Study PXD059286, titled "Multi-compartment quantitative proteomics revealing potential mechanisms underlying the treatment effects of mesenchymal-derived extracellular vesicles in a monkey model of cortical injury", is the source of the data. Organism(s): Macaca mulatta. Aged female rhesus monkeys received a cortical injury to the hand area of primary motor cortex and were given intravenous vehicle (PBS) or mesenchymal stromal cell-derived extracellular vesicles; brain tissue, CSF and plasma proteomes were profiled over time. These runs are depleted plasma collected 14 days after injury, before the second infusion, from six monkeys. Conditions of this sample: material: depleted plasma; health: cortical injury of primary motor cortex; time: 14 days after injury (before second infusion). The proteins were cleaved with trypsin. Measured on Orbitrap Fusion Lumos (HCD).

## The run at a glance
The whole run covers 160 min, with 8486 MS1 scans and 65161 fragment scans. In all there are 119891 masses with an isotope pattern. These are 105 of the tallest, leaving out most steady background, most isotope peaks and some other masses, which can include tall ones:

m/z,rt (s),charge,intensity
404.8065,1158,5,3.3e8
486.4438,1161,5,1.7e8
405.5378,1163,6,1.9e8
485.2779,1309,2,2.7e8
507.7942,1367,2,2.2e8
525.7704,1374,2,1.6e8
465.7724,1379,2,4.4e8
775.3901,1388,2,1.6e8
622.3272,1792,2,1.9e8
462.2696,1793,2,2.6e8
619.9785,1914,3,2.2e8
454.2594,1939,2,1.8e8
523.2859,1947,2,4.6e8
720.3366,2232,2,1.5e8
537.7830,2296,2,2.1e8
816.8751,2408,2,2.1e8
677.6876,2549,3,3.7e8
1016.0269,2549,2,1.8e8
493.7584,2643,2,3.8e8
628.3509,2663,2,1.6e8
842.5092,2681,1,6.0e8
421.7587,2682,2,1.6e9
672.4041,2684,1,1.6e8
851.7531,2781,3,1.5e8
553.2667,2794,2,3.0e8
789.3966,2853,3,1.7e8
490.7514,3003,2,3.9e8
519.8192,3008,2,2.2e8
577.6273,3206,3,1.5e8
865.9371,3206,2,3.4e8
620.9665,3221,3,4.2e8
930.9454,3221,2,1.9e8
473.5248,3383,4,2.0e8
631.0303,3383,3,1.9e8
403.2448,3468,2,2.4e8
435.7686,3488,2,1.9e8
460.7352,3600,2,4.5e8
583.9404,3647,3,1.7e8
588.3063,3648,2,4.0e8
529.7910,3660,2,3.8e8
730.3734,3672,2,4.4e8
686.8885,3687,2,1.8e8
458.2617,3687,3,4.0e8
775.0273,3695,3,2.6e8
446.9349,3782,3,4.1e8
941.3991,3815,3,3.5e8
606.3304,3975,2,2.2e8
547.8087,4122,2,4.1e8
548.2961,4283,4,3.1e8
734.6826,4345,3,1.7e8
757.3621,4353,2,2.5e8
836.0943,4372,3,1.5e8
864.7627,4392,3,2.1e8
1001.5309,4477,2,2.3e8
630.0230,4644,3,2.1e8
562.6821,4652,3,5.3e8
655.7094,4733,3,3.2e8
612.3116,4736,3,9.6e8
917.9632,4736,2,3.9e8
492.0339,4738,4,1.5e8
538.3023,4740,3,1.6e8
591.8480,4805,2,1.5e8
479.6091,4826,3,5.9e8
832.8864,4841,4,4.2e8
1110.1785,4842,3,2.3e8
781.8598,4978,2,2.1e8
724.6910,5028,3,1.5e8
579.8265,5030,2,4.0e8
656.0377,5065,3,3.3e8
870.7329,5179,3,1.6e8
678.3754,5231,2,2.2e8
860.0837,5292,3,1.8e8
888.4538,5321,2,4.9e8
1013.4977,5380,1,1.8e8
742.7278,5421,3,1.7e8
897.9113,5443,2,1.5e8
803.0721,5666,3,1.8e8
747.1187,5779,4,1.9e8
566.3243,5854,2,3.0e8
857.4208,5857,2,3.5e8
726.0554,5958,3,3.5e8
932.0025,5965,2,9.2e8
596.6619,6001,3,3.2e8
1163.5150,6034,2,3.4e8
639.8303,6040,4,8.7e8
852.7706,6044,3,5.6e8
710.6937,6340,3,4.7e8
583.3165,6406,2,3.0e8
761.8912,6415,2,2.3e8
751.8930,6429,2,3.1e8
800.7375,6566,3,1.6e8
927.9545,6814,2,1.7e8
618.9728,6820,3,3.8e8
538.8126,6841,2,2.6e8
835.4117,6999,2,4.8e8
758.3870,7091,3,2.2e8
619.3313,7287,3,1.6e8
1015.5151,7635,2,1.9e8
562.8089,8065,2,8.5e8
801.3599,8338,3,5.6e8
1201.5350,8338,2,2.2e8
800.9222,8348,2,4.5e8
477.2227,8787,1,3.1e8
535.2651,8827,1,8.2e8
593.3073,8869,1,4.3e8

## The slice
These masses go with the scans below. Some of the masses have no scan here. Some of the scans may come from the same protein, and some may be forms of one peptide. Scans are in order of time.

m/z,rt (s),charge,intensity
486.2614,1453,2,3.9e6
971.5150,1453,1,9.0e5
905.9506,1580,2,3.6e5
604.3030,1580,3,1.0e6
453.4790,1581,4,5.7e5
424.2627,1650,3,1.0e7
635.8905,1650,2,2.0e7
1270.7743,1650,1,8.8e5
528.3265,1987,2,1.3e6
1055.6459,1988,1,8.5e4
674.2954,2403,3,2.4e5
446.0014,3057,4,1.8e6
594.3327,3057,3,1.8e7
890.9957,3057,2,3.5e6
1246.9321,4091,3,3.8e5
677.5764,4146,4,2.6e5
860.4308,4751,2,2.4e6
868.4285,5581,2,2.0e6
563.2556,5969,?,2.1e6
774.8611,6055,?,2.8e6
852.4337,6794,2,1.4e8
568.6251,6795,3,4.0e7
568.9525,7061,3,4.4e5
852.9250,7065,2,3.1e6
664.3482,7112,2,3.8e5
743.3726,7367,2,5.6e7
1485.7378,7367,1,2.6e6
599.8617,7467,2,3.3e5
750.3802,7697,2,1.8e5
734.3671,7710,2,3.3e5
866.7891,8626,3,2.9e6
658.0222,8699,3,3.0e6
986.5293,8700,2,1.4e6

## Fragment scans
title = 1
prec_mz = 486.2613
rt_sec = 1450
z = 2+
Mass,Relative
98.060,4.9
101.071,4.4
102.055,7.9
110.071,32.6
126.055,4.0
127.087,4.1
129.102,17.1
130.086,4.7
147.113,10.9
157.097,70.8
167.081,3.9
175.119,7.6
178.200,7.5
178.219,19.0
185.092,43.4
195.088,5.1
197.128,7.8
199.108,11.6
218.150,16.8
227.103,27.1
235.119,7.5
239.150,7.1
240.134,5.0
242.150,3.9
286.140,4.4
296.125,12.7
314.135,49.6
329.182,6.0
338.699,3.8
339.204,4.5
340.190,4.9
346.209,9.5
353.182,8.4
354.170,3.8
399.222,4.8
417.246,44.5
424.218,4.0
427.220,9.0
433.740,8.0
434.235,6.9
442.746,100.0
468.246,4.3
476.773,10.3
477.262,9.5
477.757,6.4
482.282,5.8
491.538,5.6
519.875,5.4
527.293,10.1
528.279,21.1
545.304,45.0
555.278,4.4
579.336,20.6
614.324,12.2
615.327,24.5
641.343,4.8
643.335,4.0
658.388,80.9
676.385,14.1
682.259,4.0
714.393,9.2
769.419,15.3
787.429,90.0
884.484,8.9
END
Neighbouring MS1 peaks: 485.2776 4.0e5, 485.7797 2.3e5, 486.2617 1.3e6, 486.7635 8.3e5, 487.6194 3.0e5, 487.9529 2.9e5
Assignments: 442.746 [y8++], 787.429 [y7], 658.388 [y6], 157.097 [a2], 314.135 [b3], 545.304 [y5], 417.246 [y4], 185.092 [b2], 227.103 [internal-PE], 528.279 [y5-NH3], 129.102 [y1-H2O], 218.150 [y2], 769.419 [y7-H2O], 296.125 [b3-H2O], 199.108 [internal-PE-CO], 147.113 [y1], 346.209 [y3], 427.220 [b4], 884.484 [y8], 433.740 [y8-H2O++], 102.055 [E immonium], 434.235 [y8-NH3++], 329.182 [y3-NH3], 399.222 [a4], 130.086 [y1-NH3], 555.278 [b5], 286.140 [a3], 101.071 [Q immonium], 468.246 [internal-PELQ], 242.150 [internal-LQ], 167.081 [b2-H2O]
Sequence: SPELQAQAK (firm)

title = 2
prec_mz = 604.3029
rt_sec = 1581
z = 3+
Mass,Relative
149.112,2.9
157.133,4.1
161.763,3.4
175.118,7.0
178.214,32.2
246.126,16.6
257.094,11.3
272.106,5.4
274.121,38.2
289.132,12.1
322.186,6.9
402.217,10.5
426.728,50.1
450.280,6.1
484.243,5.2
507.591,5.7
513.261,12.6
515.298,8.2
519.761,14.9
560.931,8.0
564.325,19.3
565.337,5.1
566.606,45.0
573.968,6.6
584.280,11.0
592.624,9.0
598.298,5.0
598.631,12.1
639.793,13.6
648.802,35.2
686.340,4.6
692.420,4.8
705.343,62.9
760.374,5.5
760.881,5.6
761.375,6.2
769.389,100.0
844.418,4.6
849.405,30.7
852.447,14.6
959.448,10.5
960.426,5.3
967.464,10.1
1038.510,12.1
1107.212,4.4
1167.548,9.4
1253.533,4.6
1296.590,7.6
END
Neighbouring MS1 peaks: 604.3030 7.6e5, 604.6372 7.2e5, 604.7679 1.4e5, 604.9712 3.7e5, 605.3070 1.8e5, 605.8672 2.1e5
Assignments: 769.389 [y13++], 705.343 [y12++], 274.121 [b2], 648.802 [y11++], 246.126 [a2], 639.793 [y11-H2O++], 513.261 [y13+++], 598.631 [precursor-NH3+++], 402.217 [b3], 515.298 [b4], 1296.590 [y11], 175.118 [y1], 760.881 [y13-NH3++], 760.374 [y13-H2O++], 598.298 [precursor-H2O+++]
Sequence: C(cam)LKLKSPYNVC(cam)SGER (good)

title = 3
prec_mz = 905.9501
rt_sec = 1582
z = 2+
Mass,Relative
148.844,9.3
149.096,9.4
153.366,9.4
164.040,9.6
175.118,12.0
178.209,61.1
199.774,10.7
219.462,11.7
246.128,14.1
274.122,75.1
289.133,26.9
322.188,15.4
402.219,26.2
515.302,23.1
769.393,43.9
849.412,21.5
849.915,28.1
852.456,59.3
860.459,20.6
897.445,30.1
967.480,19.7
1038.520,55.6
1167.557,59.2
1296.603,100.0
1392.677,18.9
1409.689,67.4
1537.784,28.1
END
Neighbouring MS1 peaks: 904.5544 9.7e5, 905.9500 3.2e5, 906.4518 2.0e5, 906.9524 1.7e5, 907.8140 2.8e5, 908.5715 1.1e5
The same neutral mass as scan 2, in a different charge state and at about the same time. The peaks in common include scan 2's b2, b3, b4, y1, y11 and y13++.
Assignments: 1296.603 [y11], 274.122 [b2], 1409.689 [y12], 769.393 [y13++], 897.445 [precursor-NH3++], 1537.784 [y13], 402.219 [b3], 515.302 [b4], 246.128 [a2], 175.118 [y1]
Sequence: C(cam)LKLKSPYNVC(cam)SGER (good)

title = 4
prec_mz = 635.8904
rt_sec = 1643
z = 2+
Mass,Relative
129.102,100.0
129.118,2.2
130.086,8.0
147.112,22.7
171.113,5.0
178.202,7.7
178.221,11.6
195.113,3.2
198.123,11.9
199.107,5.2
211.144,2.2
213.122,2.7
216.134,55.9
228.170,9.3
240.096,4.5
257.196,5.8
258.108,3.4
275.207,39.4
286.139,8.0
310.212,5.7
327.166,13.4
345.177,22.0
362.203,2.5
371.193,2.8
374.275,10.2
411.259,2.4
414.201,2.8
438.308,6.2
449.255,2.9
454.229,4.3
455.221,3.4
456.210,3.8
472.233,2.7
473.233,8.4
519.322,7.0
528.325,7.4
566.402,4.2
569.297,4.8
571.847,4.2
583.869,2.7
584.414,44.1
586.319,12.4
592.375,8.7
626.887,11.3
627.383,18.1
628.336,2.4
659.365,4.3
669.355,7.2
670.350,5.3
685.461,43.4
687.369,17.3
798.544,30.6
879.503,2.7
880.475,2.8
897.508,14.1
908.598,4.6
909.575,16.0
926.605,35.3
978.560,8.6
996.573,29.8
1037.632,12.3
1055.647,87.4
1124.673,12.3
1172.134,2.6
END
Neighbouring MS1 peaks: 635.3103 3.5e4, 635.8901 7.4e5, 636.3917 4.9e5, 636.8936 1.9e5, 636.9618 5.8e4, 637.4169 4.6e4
Assignments: 129.102 [y1-H2O], 1055.647 [y9], 216.134 [b2], 584.414 [y5], 685.461 [y6], 275.207 [y2], 926.605 [y8], 798.544 [y7], 996.573 [b9], 147.112 [y1], 345.177 [b3], 627.383 [precursor-NH3++], 687.369 [b6], 909.575 [y8-NH3], 897.508 [b8], 327.166 [b3-H2O], 586.319 [b5], 1124.673 [b10], 1037.632 [y9-H2O], 198.123 [b2-H2O], 626.887 [precursor-H2O++], 374.275 [y3], 228.170 [internal-VK], 592.375 [y10++], 978.560 [b9-H2O], 473.233 [b4], 130.086 [y1-NH3], 528.325 [y9++], 669.355 [b6-H2O], 519.322 [y9-H2O++], 438.308 [internal-PLVK], 257.196 [y2-H2O], 310.212 [internal-PLV], 199.107 [b2-NH3], 569.297 [b5-NH3], 908.598 [y8-H2O], 240.096 [internal-EQ-H2O], 456.210 [b4-NH3], 455.221 [b4-H2O], 258.108 [internal-EQ], 449.255 [b8++], 880.475 [b8-NH3], 371.193 [internal-EQL], 879.503 [b8-H2O], 583.869 [y10-NH3++], 411.259 [internal-TPLV], 211.144 [internal-PL]
Sequence: SKEQLTPLVKK (firm)

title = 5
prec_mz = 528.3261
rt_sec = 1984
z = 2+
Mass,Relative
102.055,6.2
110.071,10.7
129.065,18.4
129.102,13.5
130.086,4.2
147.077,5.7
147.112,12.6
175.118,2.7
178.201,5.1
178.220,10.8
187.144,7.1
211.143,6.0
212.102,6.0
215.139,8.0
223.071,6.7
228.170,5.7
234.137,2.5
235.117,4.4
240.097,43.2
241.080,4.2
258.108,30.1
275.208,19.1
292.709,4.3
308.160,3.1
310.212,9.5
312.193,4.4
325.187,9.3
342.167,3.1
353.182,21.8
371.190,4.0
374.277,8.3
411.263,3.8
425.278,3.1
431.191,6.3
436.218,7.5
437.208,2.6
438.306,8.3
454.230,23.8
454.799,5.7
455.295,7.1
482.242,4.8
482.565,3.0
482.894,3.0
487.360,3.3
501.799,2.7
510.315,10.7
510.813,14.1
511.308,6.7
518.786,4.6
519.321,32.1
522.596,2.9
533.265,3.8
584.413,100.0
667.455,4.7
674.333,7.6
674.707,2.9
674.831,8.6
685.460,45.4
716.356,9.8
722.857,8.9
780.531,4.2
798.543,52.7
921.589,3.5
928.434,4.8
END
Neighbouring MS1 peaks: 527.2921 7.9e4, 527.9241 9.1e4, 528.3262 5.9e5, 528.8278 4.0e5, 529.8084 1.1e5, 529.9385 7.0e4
Relative to scan 4, this peptide measures about 215.13 Da lighter. The peaks in common include that scan's y1, y2, y3, y5, y6 and y7. Moved by the same mass: scan 4's b4 to 258.108 (b2 here), b5 to 371.190 (b3 here).
Assignments: 584.413 [y5], 798.543 [y7], 685.460 [y6], 240.097 [b2-H2O], 519.321 [precursor-H2O++], 258.108 [b2], 454.230 [b4-H2O], 353.182 [b3-H2O], 275.208 [y2], 129.102 [y1-H2O], 147.112 [y1], 310.212 [internal-PLV], 374.277 [y3], 438.306 [internal-PLVK], 215.139 [internal-LT], 187.144 [internal-LT-CO], 455.295 [y8-NH3++], 102.055 [a1], 211.143 [internal-PL], 228.170 [internal-VK], 454.799 [y8-H2O++], 667.455 [y6-H2O], 312.193 [internal-LTP], 292.709 [y5++], 130.086 [y1-NH3], 241.080 [b2-NH3], 780.531 [y7-H2O], 371.190 [b3], 487.360 [y4], 425.278 [internal-LTPL]
Sequence: EQLTPLVKK (firm)

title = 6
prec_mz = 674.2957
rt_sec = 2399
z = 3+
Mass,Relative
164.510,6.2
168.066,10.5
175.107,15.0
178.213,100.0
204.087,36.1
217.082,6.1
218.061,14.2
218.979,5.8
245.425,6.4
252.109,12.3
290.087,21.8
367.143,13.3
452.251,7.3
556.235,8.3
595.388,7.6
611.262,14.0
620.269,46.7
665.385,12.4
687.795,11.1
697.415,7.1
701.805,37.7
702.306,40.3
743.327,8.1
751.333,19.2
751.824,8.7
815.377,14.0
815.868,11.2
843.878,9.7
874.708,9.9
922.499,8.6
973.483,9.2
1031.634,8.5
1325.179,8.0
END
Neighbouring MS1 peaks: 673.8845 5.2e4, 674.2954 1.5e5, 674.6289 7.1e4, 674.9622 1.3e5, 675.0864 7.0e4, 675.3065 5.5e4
Assignments: 620.269 [b10++], 702.306 [b11++ 13C], 701.805 [b11++], 751.333 [b12++], 175.107 [y2], 815.377 [b13++], 611.262 [b10-H2O++], 252.109 [b2], 843.878 [b14++], 556.235 [b9++]
Sequence: NHC(cam)QNRDVSQYVQGC(cam)GV (firm)

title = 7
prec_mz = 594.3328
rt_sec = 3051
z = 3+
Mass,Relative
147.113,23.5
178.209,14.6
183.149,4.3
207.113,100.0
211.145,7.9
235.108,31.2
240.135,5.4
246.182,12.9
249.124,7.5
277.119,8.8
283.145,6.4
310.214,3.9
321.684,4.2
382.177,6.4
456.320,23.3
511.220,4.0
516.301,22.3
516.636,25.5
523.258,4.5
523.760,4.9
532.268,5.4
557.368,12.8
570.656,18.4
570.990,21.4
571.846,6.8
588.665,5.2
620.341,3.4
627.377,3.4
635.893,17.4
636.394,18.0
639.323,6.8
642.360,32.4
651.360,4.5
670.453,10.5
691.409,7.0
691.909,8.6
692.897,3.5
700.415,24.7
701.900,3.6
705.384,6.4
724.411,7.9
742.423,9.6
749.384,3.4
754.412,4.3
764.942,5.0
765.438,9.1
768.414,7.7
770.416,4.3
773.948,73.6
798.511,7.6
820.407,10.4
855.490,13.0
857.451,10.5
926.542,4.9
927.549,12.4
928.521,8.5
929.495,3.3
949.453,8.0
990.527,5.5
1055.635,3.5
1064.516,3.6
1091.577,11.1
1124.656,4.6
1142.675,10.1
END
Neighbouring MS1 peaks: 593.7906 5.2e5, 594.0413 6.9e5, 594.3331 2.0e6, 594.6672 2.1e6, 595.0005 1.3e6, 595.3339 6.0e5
Assignments: 207.113 [a2], 773.948 [y13++], 235.108 [b2], 516.636 [y13+++ 13C], 700.415 [y12++], 147.113 [y1], 456.320 [y4], 516.301 [y13+++], 570.990 [y14+++ 13C], 570.656 [y14+++], 636.394 [y11++ 13C], 635.893 [y11++], 246.182 [y2], 557.368 [y5], 927.549 [y8], 670.453 [y6], 1142.675 [y10], 765.438 [y13-NH3++], 277.119 [internal-FE], 691.909 [y12-H2O++ 13C], 211.145 [internal-PL], 768.414 [b13++], 798.511 [y7], 249.124 [internal-FE-CO], 691.409 [y12-H2O++], 639.323 [b5], 571.846 [y10++], 382.177 [b3], 588.665 [precursor-NH3+++], 764.942 [y13-H2O++], 183.149 [internal-PL-CO], 511.220 [b4], 310.214 [internal-PLV], 627.377 [y11-NH3++]
Sequence: AYFEKSKEQLTPLVK (firm)
Likely interfering peptide: VRAATVGSLASQPLQER (3+, m/z 595.00): 642.360 [y5], 742.423 [b8], 770.416 [y6], 857.451 [y7], 926.542 [b10]

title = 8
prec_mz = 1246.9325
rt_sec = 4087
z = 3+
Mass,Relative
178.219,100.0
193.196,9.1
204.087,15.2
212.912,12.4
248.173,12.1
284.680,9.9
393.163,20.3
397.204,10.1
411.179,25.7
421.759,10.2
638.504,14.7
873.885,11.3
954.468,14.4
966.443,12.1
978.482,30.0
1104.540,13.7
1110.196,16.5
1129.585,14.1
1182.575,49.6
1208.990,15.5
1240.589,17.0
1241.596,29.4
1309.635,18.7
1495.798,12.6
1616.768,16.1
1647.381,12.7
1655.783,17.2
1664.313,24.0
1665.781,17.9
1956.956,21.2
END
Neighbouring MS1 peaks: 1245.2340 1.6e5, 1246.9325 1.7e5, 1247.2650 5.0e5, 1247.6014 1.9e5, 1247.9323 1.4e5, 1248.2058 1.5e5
Assignments: nothing assigned
Sequence: no peptide assigned

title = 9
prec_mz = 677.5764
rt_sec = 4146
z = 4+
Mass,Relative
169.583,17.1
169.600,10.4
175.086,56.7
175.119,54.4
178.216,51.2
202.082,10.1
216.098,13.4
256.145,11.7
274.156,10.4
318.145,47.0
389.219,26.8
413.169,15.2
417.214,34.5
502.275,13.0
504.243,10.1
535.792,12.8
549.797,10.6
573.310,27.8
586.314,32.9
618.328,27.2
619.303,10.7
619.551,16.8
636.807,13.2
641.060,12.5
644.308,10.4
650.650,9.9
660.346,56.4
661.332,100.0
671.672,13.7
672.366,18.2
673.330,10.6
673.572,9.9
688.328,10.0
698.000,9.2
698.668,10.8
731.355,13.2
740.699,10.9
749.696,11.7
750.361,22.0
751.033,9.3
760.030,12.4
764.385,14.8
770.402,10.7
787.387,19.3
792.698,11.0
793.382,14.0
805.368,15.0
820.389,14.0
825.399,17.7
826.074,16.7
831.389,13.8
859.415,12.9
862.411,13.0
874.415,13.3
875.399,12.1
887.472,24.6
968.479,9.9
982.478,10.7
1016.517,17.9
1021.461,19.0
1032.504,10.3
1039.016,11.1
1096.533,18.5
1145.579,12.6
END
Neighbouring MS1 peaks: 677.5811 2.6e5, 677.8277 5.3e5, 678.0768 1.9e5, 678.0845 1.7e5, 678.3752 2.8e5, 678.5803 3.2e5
Assignments: nothing assigned
Sequence: no confident match

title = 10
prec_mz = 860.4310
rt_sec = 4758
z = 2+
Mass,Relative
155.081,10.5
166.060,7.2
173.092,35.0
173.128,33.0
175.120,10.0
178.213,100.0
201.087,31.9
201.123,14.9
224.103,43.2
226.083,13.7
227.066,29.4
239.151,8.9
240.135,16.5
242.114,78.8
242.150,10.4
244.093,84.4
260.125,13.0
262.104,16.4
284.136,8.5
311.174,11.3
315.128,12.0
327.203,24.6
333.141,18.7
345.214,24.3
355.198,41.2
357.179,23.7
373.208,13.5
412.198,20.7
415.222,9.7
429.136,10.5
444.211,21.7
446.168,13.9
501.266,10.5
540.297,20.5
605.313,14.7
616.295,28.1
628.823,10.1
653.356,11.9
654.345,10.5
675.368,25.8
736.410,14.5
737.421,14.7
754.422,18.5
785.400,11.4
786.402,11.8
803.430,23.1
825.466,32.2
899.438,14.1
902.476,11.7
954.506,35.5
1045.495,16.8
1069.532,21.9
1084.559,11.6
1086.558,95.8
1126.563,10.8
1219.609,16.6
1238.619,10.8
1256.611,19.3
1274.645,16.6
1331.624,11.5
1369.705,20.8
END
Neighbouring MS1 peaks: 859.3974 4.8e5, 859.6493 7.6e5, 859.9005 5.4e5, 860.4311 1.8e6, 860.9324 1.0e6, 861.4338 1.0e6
Assignments: 1086.558 [y9-H2O], 244.093 [y2-H2O], 242.114 [b3-H2O], 355.198 [b4-H2O], 173.092 [b2], 173.128 [internal-SI-CO], 201.087 [internal-AE], 616.295 [b6], 675.368 [y6], 345.214 [a4], 357.179 [internal-IQD], 803.430 [y7], 444.211 [internal-SIQD], 1369.705 [b12-H2O], 1256.611 [b11-H2O], 333.141 [y3], 1045.495 [b9], 1219.609 [y10], 1274.645 [b11], 262.104 [y2], 201.123 [internal-SI], 899.438 [b8-H2O], 446.168 [internal-QDW(ox)], 373.208 [b4], 260.125 [b3], 315.128 [y3-H2O], 786.402 [y7-NH3], 501.266 [b5], 155.081 [b2-H2O], 242.150 [internal-IQ], 628.823 [b11-H2O++], 415.222 [internal-TIAE]
Sequence: ATSIQDW(ox)VQKTIAEN (fair)

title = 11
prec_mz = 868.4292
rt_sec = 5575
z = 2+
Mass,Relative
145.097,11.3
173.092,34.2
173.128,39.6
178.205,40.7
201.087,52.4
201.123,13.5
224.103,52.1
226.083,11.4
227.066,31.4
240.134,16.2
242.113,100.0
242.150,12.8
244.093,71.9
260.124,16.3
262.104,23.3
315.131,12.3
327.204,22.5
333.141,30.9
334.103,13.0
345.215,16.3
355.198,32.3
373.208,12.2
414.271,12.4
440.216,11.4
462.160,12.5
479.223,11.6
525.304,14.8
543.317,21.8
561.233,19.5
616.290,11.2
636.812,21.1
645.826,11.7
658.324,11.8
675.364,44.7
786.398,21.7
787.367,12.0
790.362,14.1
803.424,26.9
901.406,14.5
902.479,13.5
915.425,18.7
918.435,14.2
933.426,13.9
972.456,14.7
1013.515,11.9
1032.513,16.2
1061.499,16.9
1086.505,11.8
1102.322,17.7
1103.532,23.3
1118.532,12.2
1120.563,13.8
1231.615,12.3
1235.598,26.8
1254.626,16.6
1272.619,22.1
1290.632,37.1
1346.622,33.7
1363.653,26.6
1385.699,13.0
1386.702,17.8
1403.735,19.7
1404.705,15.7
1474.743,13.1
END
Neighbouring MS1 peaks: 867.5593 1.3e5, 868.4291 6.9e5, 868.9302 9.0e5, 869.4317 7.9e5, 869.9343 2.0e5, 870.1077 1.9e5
Assignments: 242.113 [b3-H2O], 244.093 [y2-H2O], 201.087 [internal-AE], 675.364 [y6], 173.128 [internal-SI-CO], 1290.632 [b11], 173.092 [b2], 1346.622 [y11-NH3], 355.198 [b4-H2O], 333.141 [y3], 803.424 [y7], 1235.598 [y10], 1363.653 [y11], 1103.532 [y9-NH3], 262.104 [y2], 1272.619 [b11-H2O], 786.398 [y7-NH3], 636.812 [b11-H2O++], 1403.735 [b12], 561.233 [internal-QDW(diox)V], 915.425 [b8-H2O], 1386.702 [b12-NH3], 1061.499 [b9], 345.215 [a4], 260.124 [b3], 933.426 [b8], 1120.563 [y9], 902.479 [y8], 201.123 [internal-SI], 1474.743 [b13], 1385.699 [b12-H2O], 334.103 [internal-DW(diox)], 242.150 [internal-IQ], 462.160 [internal-QDW(diox)], 414.271 [internal-KTIA], 315.131 [y3-H2O], 373.208 [b4], 645.826 [b11++], 145.097 [a2], 616.290 [b6]
Sequence: ATSIQDW(diox)VQKTIAEN (good)

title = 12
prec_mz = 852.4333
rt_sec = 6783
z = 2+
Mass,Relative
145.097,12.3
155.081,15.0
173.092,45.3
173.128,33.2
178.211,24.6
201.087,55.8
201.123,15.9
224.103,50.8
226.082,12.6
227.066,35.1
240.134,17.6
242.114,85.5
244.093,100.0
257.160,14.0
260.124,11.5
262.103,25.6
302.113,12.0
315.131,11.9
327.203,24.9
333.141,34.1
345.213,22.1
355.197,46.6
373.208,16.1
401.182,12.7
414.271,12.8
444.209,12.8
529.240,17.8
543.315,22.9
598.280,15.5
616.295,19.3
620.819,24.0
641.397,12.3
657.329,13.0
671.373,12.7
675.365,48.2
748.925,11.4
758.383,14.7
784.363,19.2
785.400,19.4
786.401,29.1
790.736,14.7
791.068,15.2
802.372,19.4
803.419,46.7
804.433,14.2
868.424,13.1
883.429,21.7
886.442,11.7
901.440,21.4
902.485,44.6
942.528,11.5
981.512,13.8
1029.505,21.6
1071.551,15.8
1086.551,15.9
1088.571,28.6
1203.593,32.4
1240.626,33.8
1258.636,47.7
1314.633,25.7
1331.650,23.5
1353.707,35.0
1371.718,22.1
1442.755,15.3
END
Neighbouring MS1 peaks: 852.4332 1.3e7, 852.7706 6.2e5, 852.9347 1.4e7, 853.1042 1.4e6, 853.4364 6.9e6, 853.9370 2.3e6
Relative to scan 11, this peptide measures about 31.99 Da lighter. Shared peaks include that scan's b3, b4, b6, y2, y3, y6, y7 and y8. Shifted by that mass: scan 11's b8 to 901.440, b9 to 1029.505, b11 to 1258.636, b12 to 1371.718, b13 to 1442.755.
Assignments: 244.093 [y2-H2O], 242.114 [b3-H2O], 201.087 [internal-AE], 675.365 [y6], 1258.636 [b11], 803.419 [y7], 355.197 [b4-H2O], 173.092 [b2], 902.485 [y8], 1353.707 [b12-H2O], 333.141 [y3], 1240.626 [b11-H2O], 173.128 [internal-SI-CO], 1203.593 [y10], 786.401 [b14++], 1088.571 [y9], 1314.633 [y11-NH3], 262.103 [y2], 620.819 [b11-H2O++], 1331.650 [y11], 1371.718 [b12], 345.213 [a4], 883.429 [b8-H2O], 1029.505 [b9], 901.440 [b8], 785.400 [y7-H2O], 802.372 [b7], 616.295 [b6], 784.363 [b7-H2O], 529.240 [internal-QDWV], 373.208 [b4], 201.123 [internal-SI], 1071.551 [y9-NH3], 598.280 [b6-H2O], 1442.755 [b13], 155.081 [b2-H2O], 257.160 [internal-QK], 657.329 [y11-H2O++], 414.271 [internal-KTIA], 444.209 [internal-SIQD], 401.182 [internal-DWV], 145.097 [a2], 302.113 [internal-DW], 315.131 [y3-H2O], 260.124 [b3]
Sequence: ATSIQDWVQKTIAEN (firm)

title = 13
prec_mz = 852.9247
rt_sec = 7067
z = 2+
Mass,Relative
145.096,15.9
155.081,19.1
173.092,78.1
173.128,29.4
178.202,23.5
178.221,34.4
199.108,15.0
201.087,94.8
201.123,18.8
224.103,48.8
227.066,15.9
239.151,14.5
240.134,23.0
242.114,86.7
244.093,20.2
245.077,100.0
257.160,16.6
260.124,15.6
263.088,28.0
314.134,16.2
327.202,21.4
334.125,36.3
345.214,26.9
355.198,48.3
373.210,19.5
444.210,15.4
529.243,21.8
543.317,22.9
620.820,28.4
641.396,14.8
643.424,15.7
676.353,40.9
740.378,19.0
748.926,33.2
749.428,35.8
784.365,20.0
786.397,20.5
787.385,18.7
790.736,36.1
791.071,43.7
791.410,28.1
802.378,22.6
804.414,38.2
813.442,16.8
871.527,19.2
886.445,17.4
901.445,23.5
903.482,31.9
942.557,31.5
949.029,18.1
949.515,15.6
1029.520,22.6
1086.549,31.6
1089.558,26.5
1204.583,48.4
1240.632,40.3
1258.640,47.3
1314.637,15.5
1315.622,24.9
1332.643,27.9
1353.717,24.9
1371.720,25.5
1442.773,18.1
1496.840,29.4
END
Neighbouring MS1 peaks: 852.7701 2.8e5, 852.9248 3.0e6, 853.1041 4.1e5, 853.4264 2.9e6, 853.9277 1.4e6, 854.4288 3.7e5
Compared with scan 12, the neutral mass is about 0.98 Da heavier. Recurring here: that scan's b3, b4, b7, b8, b11, b12, b13 and b14++. Moved by the same mass: scan 12's y2 to 263.088, y3 to 334.125, y6 to 676.353, y7 to 804.414, y8 to 903.482.
Assignments: 245.077 [y2-H2O], 201.087 [internal-AE], 242.114 [b3-H2O], 173.092 [b2], 1204.583 [y10], 355.198 [b4-H2O], 1258.640 [b11], 676.353 [y6], 1240.632 [b11-H2O], 804.414 [y7], 334.125 [y3], 903.482 [y8], 173.128 [internal-SI-CO], 620.820 [b11-H2O++], 263.088 [y2], 1332.643 [y11], 345.214 [a4], 1089.558 [y9], 1371.720 [b12], 1353.717 [b12-H2O], 1315.622 [y11-NH3], 901.445 [b8], 802.378 [b7], 529.243 [internal-QDWV], 786.397 [b14++], 244.093 [internal-QD], 784.365 [b7-H2O], 373.210 [b4], 155.081 [b2-H2O], 201.123 [internal-SI], 787.385 [y7-NH3], 1442.773 [b13], 886.445 [y8-NH3], 257.160 [internal-QK], 145.096 [a2], 260.124 [b3], 1314.637 [y11-H2O], 444.210 [internal-SIQD]
Sequence: ATSIQDWVQKTIAEN(deam) (firm)

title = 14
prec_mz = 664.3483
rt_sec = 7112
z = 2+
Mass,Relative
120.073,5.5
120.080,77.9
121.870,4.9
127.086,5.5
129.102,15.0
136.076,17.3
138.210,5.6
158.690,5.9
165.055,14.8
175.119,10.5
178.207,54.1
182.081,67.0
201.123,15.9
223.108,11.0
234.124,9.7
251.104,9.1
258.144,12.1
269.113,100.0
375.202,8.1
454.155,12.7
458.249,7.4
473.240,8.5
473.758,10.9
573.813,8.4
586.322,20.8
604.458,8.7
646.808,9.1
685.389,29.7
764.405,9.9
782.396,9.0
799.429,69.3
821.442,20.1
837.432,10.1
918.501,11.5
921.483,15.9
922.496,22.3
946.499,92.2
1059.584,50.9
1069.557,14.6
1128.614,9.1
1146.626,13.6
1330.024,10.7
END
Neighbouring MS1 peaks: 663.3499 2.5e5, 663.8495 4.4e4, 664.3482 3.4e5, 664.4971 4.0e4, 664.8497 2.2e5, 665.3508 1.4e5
Assignments: 269.113 [y2], 946.499 [b9], 120.080 [F immonium], 799.429 [b8], 182.081 [y1], 1059.584 [b10], 685.389 [b7], 586.322 [b6], 136.076 [Y immonium], 201.123 [internal-LS], 1146.626 [b11], 918.501 [a9], 473.758 [b9++], 251.104 [y2-H2O], 1128.614 [b11-H2O], 782.396 [b8-NH3], 473.240 [b5], 573.813 [b11++], 375.202 [internal-NFL]
Sequence: KAGTDLVNFLSY (firm)

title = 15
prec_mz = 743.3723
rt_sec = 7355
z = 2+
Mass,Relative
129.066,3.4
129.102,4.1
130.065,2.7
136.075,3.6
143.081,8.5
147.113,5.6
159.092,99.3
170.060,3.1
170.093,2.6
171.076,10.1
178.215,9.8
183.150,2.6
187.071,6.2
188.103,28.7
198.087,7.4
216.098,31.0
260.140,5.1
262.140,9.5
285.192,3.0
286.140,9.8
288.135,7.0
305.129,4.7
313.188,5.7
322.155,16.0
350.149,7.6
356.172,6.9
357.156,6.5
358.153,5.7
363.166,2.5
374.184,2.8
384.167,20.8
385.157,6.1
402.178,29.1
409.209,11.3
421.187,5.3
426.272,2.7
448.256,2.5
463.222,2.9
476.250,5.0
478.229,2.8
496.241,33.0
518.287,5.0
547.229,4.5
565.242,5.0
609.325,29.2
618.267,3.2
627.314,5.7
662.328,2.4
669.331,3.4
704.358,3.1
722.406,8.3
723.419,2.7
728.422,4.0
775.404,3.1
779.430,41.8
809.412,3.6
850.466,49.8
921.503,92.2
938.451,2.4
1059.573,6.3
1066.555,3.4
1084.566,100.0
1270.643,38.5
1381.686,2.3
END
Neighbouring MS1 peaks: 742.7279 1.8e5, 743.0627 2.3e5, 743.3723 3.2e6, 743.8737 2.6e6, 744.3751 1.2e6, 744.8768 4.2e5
Assignments: 1084.566 [y10], 159.092 [W immonium], 921.503 [y9], 850.466 [y8], 779.430 [y7], 1270.643 [y11], 496.241 [y4], 216.098 [b2], 609.325 [y5], 402.178 [b3], 188.103 [a2], 384.167 [b3-H2O], 322.155 [internal-WY-CO], 409.209 [y3], 262.140 [y2], 143.081 [internal-AA], 722.406 [y6], 350.149 [internal-WY], 198.087 [b2-H2O], 288.135 [internal-TW], 627.314 [y11-NH3++], 313.188 [internal-AAGI], 147.113 [y1], 421.187 [internal-WYA], 260.140 [internal-TW-CO], 565.242 [b4], 547.229 [b4-H2O], 129.102 [y1-H2O], 136.075 [Y immonium], 1066.555 [y10-H2O], 129.066 [internal-AG], 618.267 [b5-H2O], 463.222 [internal-LSFD], 478.229 [y4-H2O], 374.184 [a3], 363.166 [internal-YAAG]
Sequence: NTWYAAGILSFDK (firm)
Likely interfering peptide: GEVLPLPEANFPSFPLPHHK (3+, m/z 742.73): 187.071 [b2], 286.140 [b3], 518.287 [y4], 728.422 [y6], 1059.573 [y9]

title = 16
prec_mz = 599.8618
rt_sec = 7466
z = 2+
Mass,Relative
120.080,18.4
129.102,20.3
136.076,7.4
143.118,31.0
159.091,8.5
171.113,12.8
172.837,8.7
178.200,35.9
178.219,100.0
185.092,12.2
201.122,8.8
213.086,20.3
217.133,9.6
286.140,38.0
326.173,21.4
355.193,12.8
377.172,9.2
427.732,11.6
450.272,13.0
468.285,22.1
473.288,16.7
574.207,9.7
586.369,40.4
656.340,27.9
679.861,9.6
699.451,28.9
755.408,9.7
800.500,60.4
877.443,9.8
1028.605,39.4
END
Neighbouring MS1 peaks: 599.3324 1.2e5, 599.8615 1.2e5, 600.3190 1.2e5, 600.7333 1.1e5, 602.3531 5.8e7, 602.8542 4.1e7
Assignments: 800.500 [y7], 586.369 [y5], 1028.605 [y9], 286.140 [b3], 143.118 [a2], 699.451 [y6], 473.288 [y4], 171.113 [b2]
Sequence: AVDLTLLANLR (firm)

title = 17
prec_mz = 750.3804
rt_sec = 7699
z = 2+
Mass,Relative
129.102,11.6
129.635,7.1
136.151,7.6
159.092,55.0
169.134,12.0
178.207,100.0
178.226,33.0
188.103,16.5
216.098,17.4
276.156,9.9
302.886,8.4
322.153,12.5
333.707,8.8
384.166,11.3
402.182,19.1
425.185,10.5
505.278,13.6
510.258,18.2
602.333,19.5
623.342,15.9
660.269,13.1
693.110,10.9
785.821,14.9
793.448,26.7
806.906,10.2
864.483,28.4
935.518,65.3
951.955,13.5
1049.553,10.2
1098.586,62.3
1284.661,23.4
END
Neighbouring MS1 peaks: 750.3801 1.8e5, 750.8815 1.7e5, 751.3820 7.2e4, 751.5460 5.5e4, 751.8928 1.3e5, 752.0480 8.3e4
Assignments: nothing assigned
Sequence: none found

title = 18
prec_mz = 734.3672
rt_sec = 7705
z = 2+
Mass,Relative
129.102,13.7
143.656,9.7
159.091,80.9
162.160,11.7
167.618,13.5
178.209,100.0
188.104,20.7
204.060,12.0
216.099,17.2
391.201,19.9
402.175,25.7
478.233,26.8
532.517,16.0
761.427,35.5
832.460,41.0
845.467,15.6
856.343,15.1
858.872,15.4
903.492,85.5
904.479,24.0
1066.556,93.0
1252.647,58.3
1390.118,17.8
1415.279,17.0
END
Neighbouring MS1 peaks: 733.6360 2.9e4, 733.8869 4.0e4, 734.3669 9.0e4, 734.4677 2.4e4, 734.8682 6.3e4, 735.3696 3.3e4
Relative to scan 15, the neutral mass is about 18.01 Da lighter. Shared peaks include scan 15's b2 and b3. Shifted by that mass: that scan's y3 to 391.201, y4 to 478.233, y7 to 761.427, y8 to 832.460, y9 to 903.492.
Assignments: 1066.556 [y10], 903.492 [y9], 159.091 [W immonium], 1252.647 [y11], 832.460 [y8], 761.427 [y7], 478.233 [y4], 402.175 [b3], 188.104 [a2], 391.201 [y3], 216.099 [b2], 129.102 [y1-H2O]
Sequence: NTWYAAGILSFD(-h2o)K (good)

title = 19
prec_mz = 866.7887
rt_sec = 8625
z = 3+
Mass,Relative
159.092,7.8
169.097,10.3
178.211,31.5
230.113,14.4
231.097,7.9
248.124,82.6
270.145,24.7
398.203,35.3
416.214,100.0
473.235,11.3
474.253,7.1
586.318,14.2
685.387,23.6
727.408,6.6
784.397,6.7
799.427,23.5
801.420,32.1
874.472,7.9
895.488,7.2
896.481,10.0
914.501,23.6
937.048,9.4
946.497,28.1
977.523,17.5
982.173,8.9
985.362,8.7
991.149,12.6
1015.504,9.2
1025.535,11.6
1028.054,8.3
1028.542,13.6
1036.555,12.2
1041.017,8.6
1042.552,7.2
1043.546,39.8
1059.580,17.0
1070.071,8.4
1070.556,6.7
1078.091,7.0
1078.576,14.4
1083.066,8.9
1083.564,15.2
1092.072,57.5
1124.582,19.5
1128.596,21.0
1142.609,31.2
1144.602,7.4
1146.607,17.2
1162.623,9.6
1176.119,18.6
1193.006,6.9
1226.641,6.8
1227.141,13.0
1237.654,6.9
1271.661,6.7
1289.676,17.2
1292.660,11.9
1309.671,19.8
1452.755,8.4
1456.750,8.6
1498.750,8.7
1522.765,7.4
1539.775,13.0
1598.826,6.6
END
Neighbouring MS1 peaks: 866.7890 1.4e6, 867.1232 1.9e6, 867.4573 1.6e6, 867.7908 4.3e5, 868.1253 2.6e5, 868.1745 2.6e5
Against scan 14, this peptide measures about 1270.66 Da heavier. Shared peaks include scan 14's b5, b6, b7, b8, b9, b10 and b11. Moved by the same mass: scan 14's y1 to 1452.755 (y12 here), y2 to 1539.775 (y13 here).
Assignments: 416.214 [y4], 248.124 [y2], 1092.072 [b19++], 1043.546 [y9], 398.203 [y4-H2O], 801.420 [y7], 1142.609 [y10], 946.497 [b9], 270.145 [internal-PAT], 685.387 [b7], 914.501 [y8], 799.427 [b8], 1128.596 [b11-H2O], 1309.671 [b12], 1176.119 [b21++], 977.523 [b17++], 1146.607 [b11], 1289.676 [y11], 1059.580 [b10], 1083.564 [b19-NH3++], 230.113 [y2-H2O], 586.318 [b6], 1539.775 [y13], 1227.141 [b22++ 13C], 1292.660 [b12-NH3], 1025.535 [y9-H2O], 473.235 [b5], 169.097 [internal-PA], 1083.066 [b19-H2O++], 1456.750 [b13], 1452.755 [y12], 1028.054 [b18++], 231.097 [y2-NH3], 1522.765 [y13-NH3], 1042.552 [b10-NH3], 1226.641 [b22++], 784.397 [y7-NH3], 1271.661 [y11-H2O]
Sequence: KAGTDLVNFLSYFVELRTQPATQ (firm)

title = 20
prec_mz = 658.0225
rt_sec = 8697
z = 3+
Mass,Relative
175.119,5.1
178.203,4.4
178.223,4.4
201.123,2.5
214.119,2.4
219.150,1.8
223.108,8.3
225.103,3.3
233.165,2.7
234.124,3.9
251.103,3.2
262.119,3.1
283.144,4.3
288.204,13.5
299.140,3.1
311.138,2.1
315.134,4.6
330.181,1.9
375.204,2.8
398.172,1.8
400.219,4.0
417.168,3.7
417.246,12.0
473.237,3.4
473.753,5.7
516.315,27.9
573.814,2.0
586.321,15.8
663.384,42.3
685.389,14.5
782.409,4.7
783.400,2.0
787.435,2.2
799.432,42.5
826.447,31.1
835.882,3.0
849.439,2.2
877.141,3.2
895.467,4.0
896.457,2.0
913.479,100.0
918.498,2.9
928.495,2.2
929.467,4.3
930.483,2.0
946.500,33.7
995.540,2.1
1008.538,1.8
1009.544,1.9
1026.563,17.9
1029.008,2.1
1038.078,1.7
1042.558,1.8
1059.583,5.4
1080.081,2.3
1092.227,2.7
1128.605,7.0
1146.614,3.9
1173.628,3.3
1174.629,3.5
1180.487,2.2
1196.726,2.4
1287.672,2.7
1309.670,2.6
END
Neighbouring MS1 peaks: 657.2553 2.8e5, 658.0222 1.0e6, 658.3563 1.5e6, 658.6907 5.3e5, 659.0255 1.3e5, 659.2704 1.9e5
Compared with scan 19, this peptide measures about 626.30 Da lighter. The peaks in common include scan 19's b5, b6, b7, b8, b9, b10, b11 and b12. Shifted by that mass: that scan's y7 to 175.119 (y1 here), y8 to 288.204 (y2 here), y9 to 417.246 (y3 here), y10 to 516.315 (y4 here), y11 to 663.384 (y5 here).
Assignments: 913.479 [y7], 799.432 [b8], 663.384 [y5], 946.500 [b9], 826.447 [y6], 516.315 [y4], 1026.563 [y8], 586.321 [b6], 685.389 [b7], 288.204 [y2], 417.246 [y3], 223.108 [internal-SY-CO], 1128.605 [b11-H2O], 473.753 [b9++], 1059.583 [b10], 175.119 [y1], 782.409 [b8-NH3], 929.467 [b9-NH3], 283.144 [internal-YF-CO], 895.467 [y7-H2O], 400.219 [b8++], 234.124 [internal-NF-CO], 1146.614 [b11], 1174.629 [y9 13C], 473.237 [b5], 1173.628 [y9], 251.103 [internal-SY], 262.119 [internal-NF], 375.204 [internal-NFL], 1287.672 [y10], 1309.670 [b12], 201.123 [internal-LS], 214.119 [internal-VN], 928.495 [b9-H2O], 311.138 [internal-YF], 896.457 [y7-NH3], 573.814 [b11++], 1009.544 [y8-NH3], 1042.558 [b10-NH3], 398.172 [internal-SYF]
Sequence: KAGTDLVNFLSYFVELR (firm)

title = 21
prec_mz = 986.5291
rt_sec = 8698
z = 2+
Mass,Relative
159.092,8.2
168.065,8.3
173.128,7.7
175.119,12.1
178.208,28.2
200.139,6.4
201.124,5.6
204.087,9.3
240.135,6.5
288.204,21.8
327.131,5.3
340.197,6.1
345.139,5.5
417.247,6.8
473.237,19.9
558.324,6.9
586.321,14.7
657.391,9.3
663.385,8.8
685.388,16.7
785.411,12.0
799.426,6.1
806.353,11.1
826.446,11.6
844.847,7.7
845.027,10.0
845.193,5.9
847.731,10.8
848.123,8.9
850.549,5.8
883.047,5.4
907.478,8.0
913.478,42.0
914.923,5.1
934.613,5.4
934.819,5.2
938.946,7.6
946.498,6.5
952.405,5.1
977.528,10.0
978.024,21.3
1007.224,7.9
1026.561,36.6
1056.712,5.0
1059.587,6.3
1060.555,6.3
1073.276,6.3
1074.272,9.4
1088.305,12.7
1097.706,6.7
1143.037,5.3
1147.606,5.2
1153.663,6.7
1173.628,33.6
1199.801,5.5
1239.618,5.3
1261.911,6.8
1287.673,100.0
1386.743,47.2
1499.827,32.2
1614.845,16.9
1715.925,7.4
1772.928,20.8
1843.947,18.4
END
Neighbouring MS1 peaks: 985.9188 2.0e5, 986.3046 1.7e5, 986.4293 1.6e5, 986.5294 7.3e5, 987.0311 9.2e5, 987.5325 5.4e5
The same neutral mass as scan 20, at another charge and at about the same time. Shared peaks include that scan's y2, y3, y5, y6, y7, y8, y9 and y10.
Assignments: 1287.673 [y10], 1386.743 [y11], 913.478 [y7], 1026.561 [y8], 1173.628 [y9], 1499.827 [y12], 288.204 [y2], 978.024 [precursor-NH3++], 1772.928 [y15], 473.237 [b5], 1843.947 [y16], 1614.845 [y13], 685.388 [b7], 586.321 [b6], 175.119 [y1], 826.446 [y6], 977.528 [precursor-H2O++], 657.391 [a7], 663.385 [y5], 173.128 [internal-LS-CO], 558.324 [a6], 417.247 [y3], 240.135 [b3-NH3], 946.498 [b9], 200.139 [b2], 1059.587 [b10], 340.197 [b4-H2O], 799.426 [b8], 201.124 [internal-LS], 345.139 [internal-AGTD]
Sequence: KAGTDLVNFLSYFVELR (firm)

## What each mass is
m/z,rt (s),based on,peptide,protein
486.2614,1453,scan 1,SPELQAQAK,APOA2
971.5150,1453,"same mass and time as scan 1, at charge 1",SPELQAQAK,APOA2
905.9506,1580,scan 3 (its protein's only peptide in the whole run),C(cam)LKLKSPYNVC(cam)SGER,Epigen (A0A8J8Y2N5) (rests on one peptide)
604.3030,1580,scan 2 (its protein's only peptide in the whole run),C(cam)LKLKSPYNVC(cam)SGER,Epigen (A0A8J8Y2N5) (rests on one peptide)
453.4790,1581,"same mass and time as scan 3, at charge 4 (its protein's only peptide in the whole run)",C(cam)LKLKSPYNVC(cam)SGER,Epigen (A0A8J8Y2N5) (rests on one peptide)
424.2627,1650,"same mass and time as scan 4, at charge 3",SKEQLTPLVKK,APOA2
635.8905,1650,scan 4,SKEQLTPLVKK,APOA2
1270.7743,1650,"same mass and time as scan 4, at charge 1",SKEQLTPLVKK,APOA2
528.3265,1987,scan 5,EQLTPLVKK,APOA2
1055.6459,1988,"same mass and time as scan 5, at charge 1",EQLTPLVKK,APOA2
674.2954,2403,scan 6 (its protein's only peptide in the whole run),NHC(cam)QNRDVSQYVQGC(cam)GV,LYZ (rests on one peptide)
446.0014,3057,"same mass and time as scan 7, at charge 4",AYFEKSKEQLTPLVK,APOA2
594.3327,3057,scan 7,AYFEKSKEQLTPLVK,APOA2
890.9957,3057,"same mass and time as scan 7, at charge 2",AYFEKSKEQLTPLVK,APOA2
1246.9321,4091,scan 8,unknown,-
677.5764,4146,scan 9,unknown,-
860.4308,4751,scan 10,ATSIQDW(ox)VQKTIAEN (uncertain),"Haptoglobin (H9Z8D4), if the peptide is right"
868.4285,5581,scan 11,ATSIQDW(diox)VQKTIAEN,Haptoglobin (H9Z8D4)
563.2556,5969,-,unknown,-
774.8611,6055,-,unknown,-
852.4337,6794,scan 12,ATSIQDWVQKTIAEN,Haptoglobin (H9Z8D4)
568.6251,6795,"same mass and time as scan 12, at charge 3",ATSIQDWVQKTIAEN,Haptoglobin (H9Z8D4)
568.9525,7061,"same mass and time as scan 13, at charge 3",ATSIQDWVQKTIAEN(deam),Haptoglobin (H9Z8D4)
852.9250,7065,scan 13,ATSIQDWVQKTIAEN(deam),Haptoglobin (H9Z8D4)
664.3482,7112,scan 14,KAGTDLVNFLSY,APOA2
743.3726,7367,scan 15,NTWYAAGILSFDK,Haptoglobin (H9Z8D4)
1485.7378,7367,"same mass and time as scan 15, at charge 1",NTWYAAGILSFDK,Haptoglobin (H9Z8D4)
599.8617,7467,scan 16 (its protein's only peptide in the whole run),AVDLTLLANLR,TIE1 (rests on one peptide)
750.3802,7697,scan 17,unknown,-
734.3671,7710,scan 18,NTWYAAGILSFD(-h2o)K,Haptoglobin (H9Z8D4)
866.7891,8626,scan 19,KAGTDLVNFLSYFVELRTQPATQ,APOA2
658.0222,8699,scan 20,KAGTDLVNFLSYFVELR,APOA2
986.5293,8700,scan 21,KAGTDLVNFLSYFVELR,APOA2

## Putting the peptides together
- Scans 1, 4, 5, 7, 14, 19, 20 and 21: 7 peptides of Apolipoprotein A-II (APOA2, P02653). These scans cover residues 31-77 of its 77 residues.
- Scans 11, 12, 13, 15 and 18: 2 peptides of Haptoglobin (HP, H9Z8D4). These scans cover residues 308-320 and 333-347 of its 347 residues. Scan 10 may belong here too.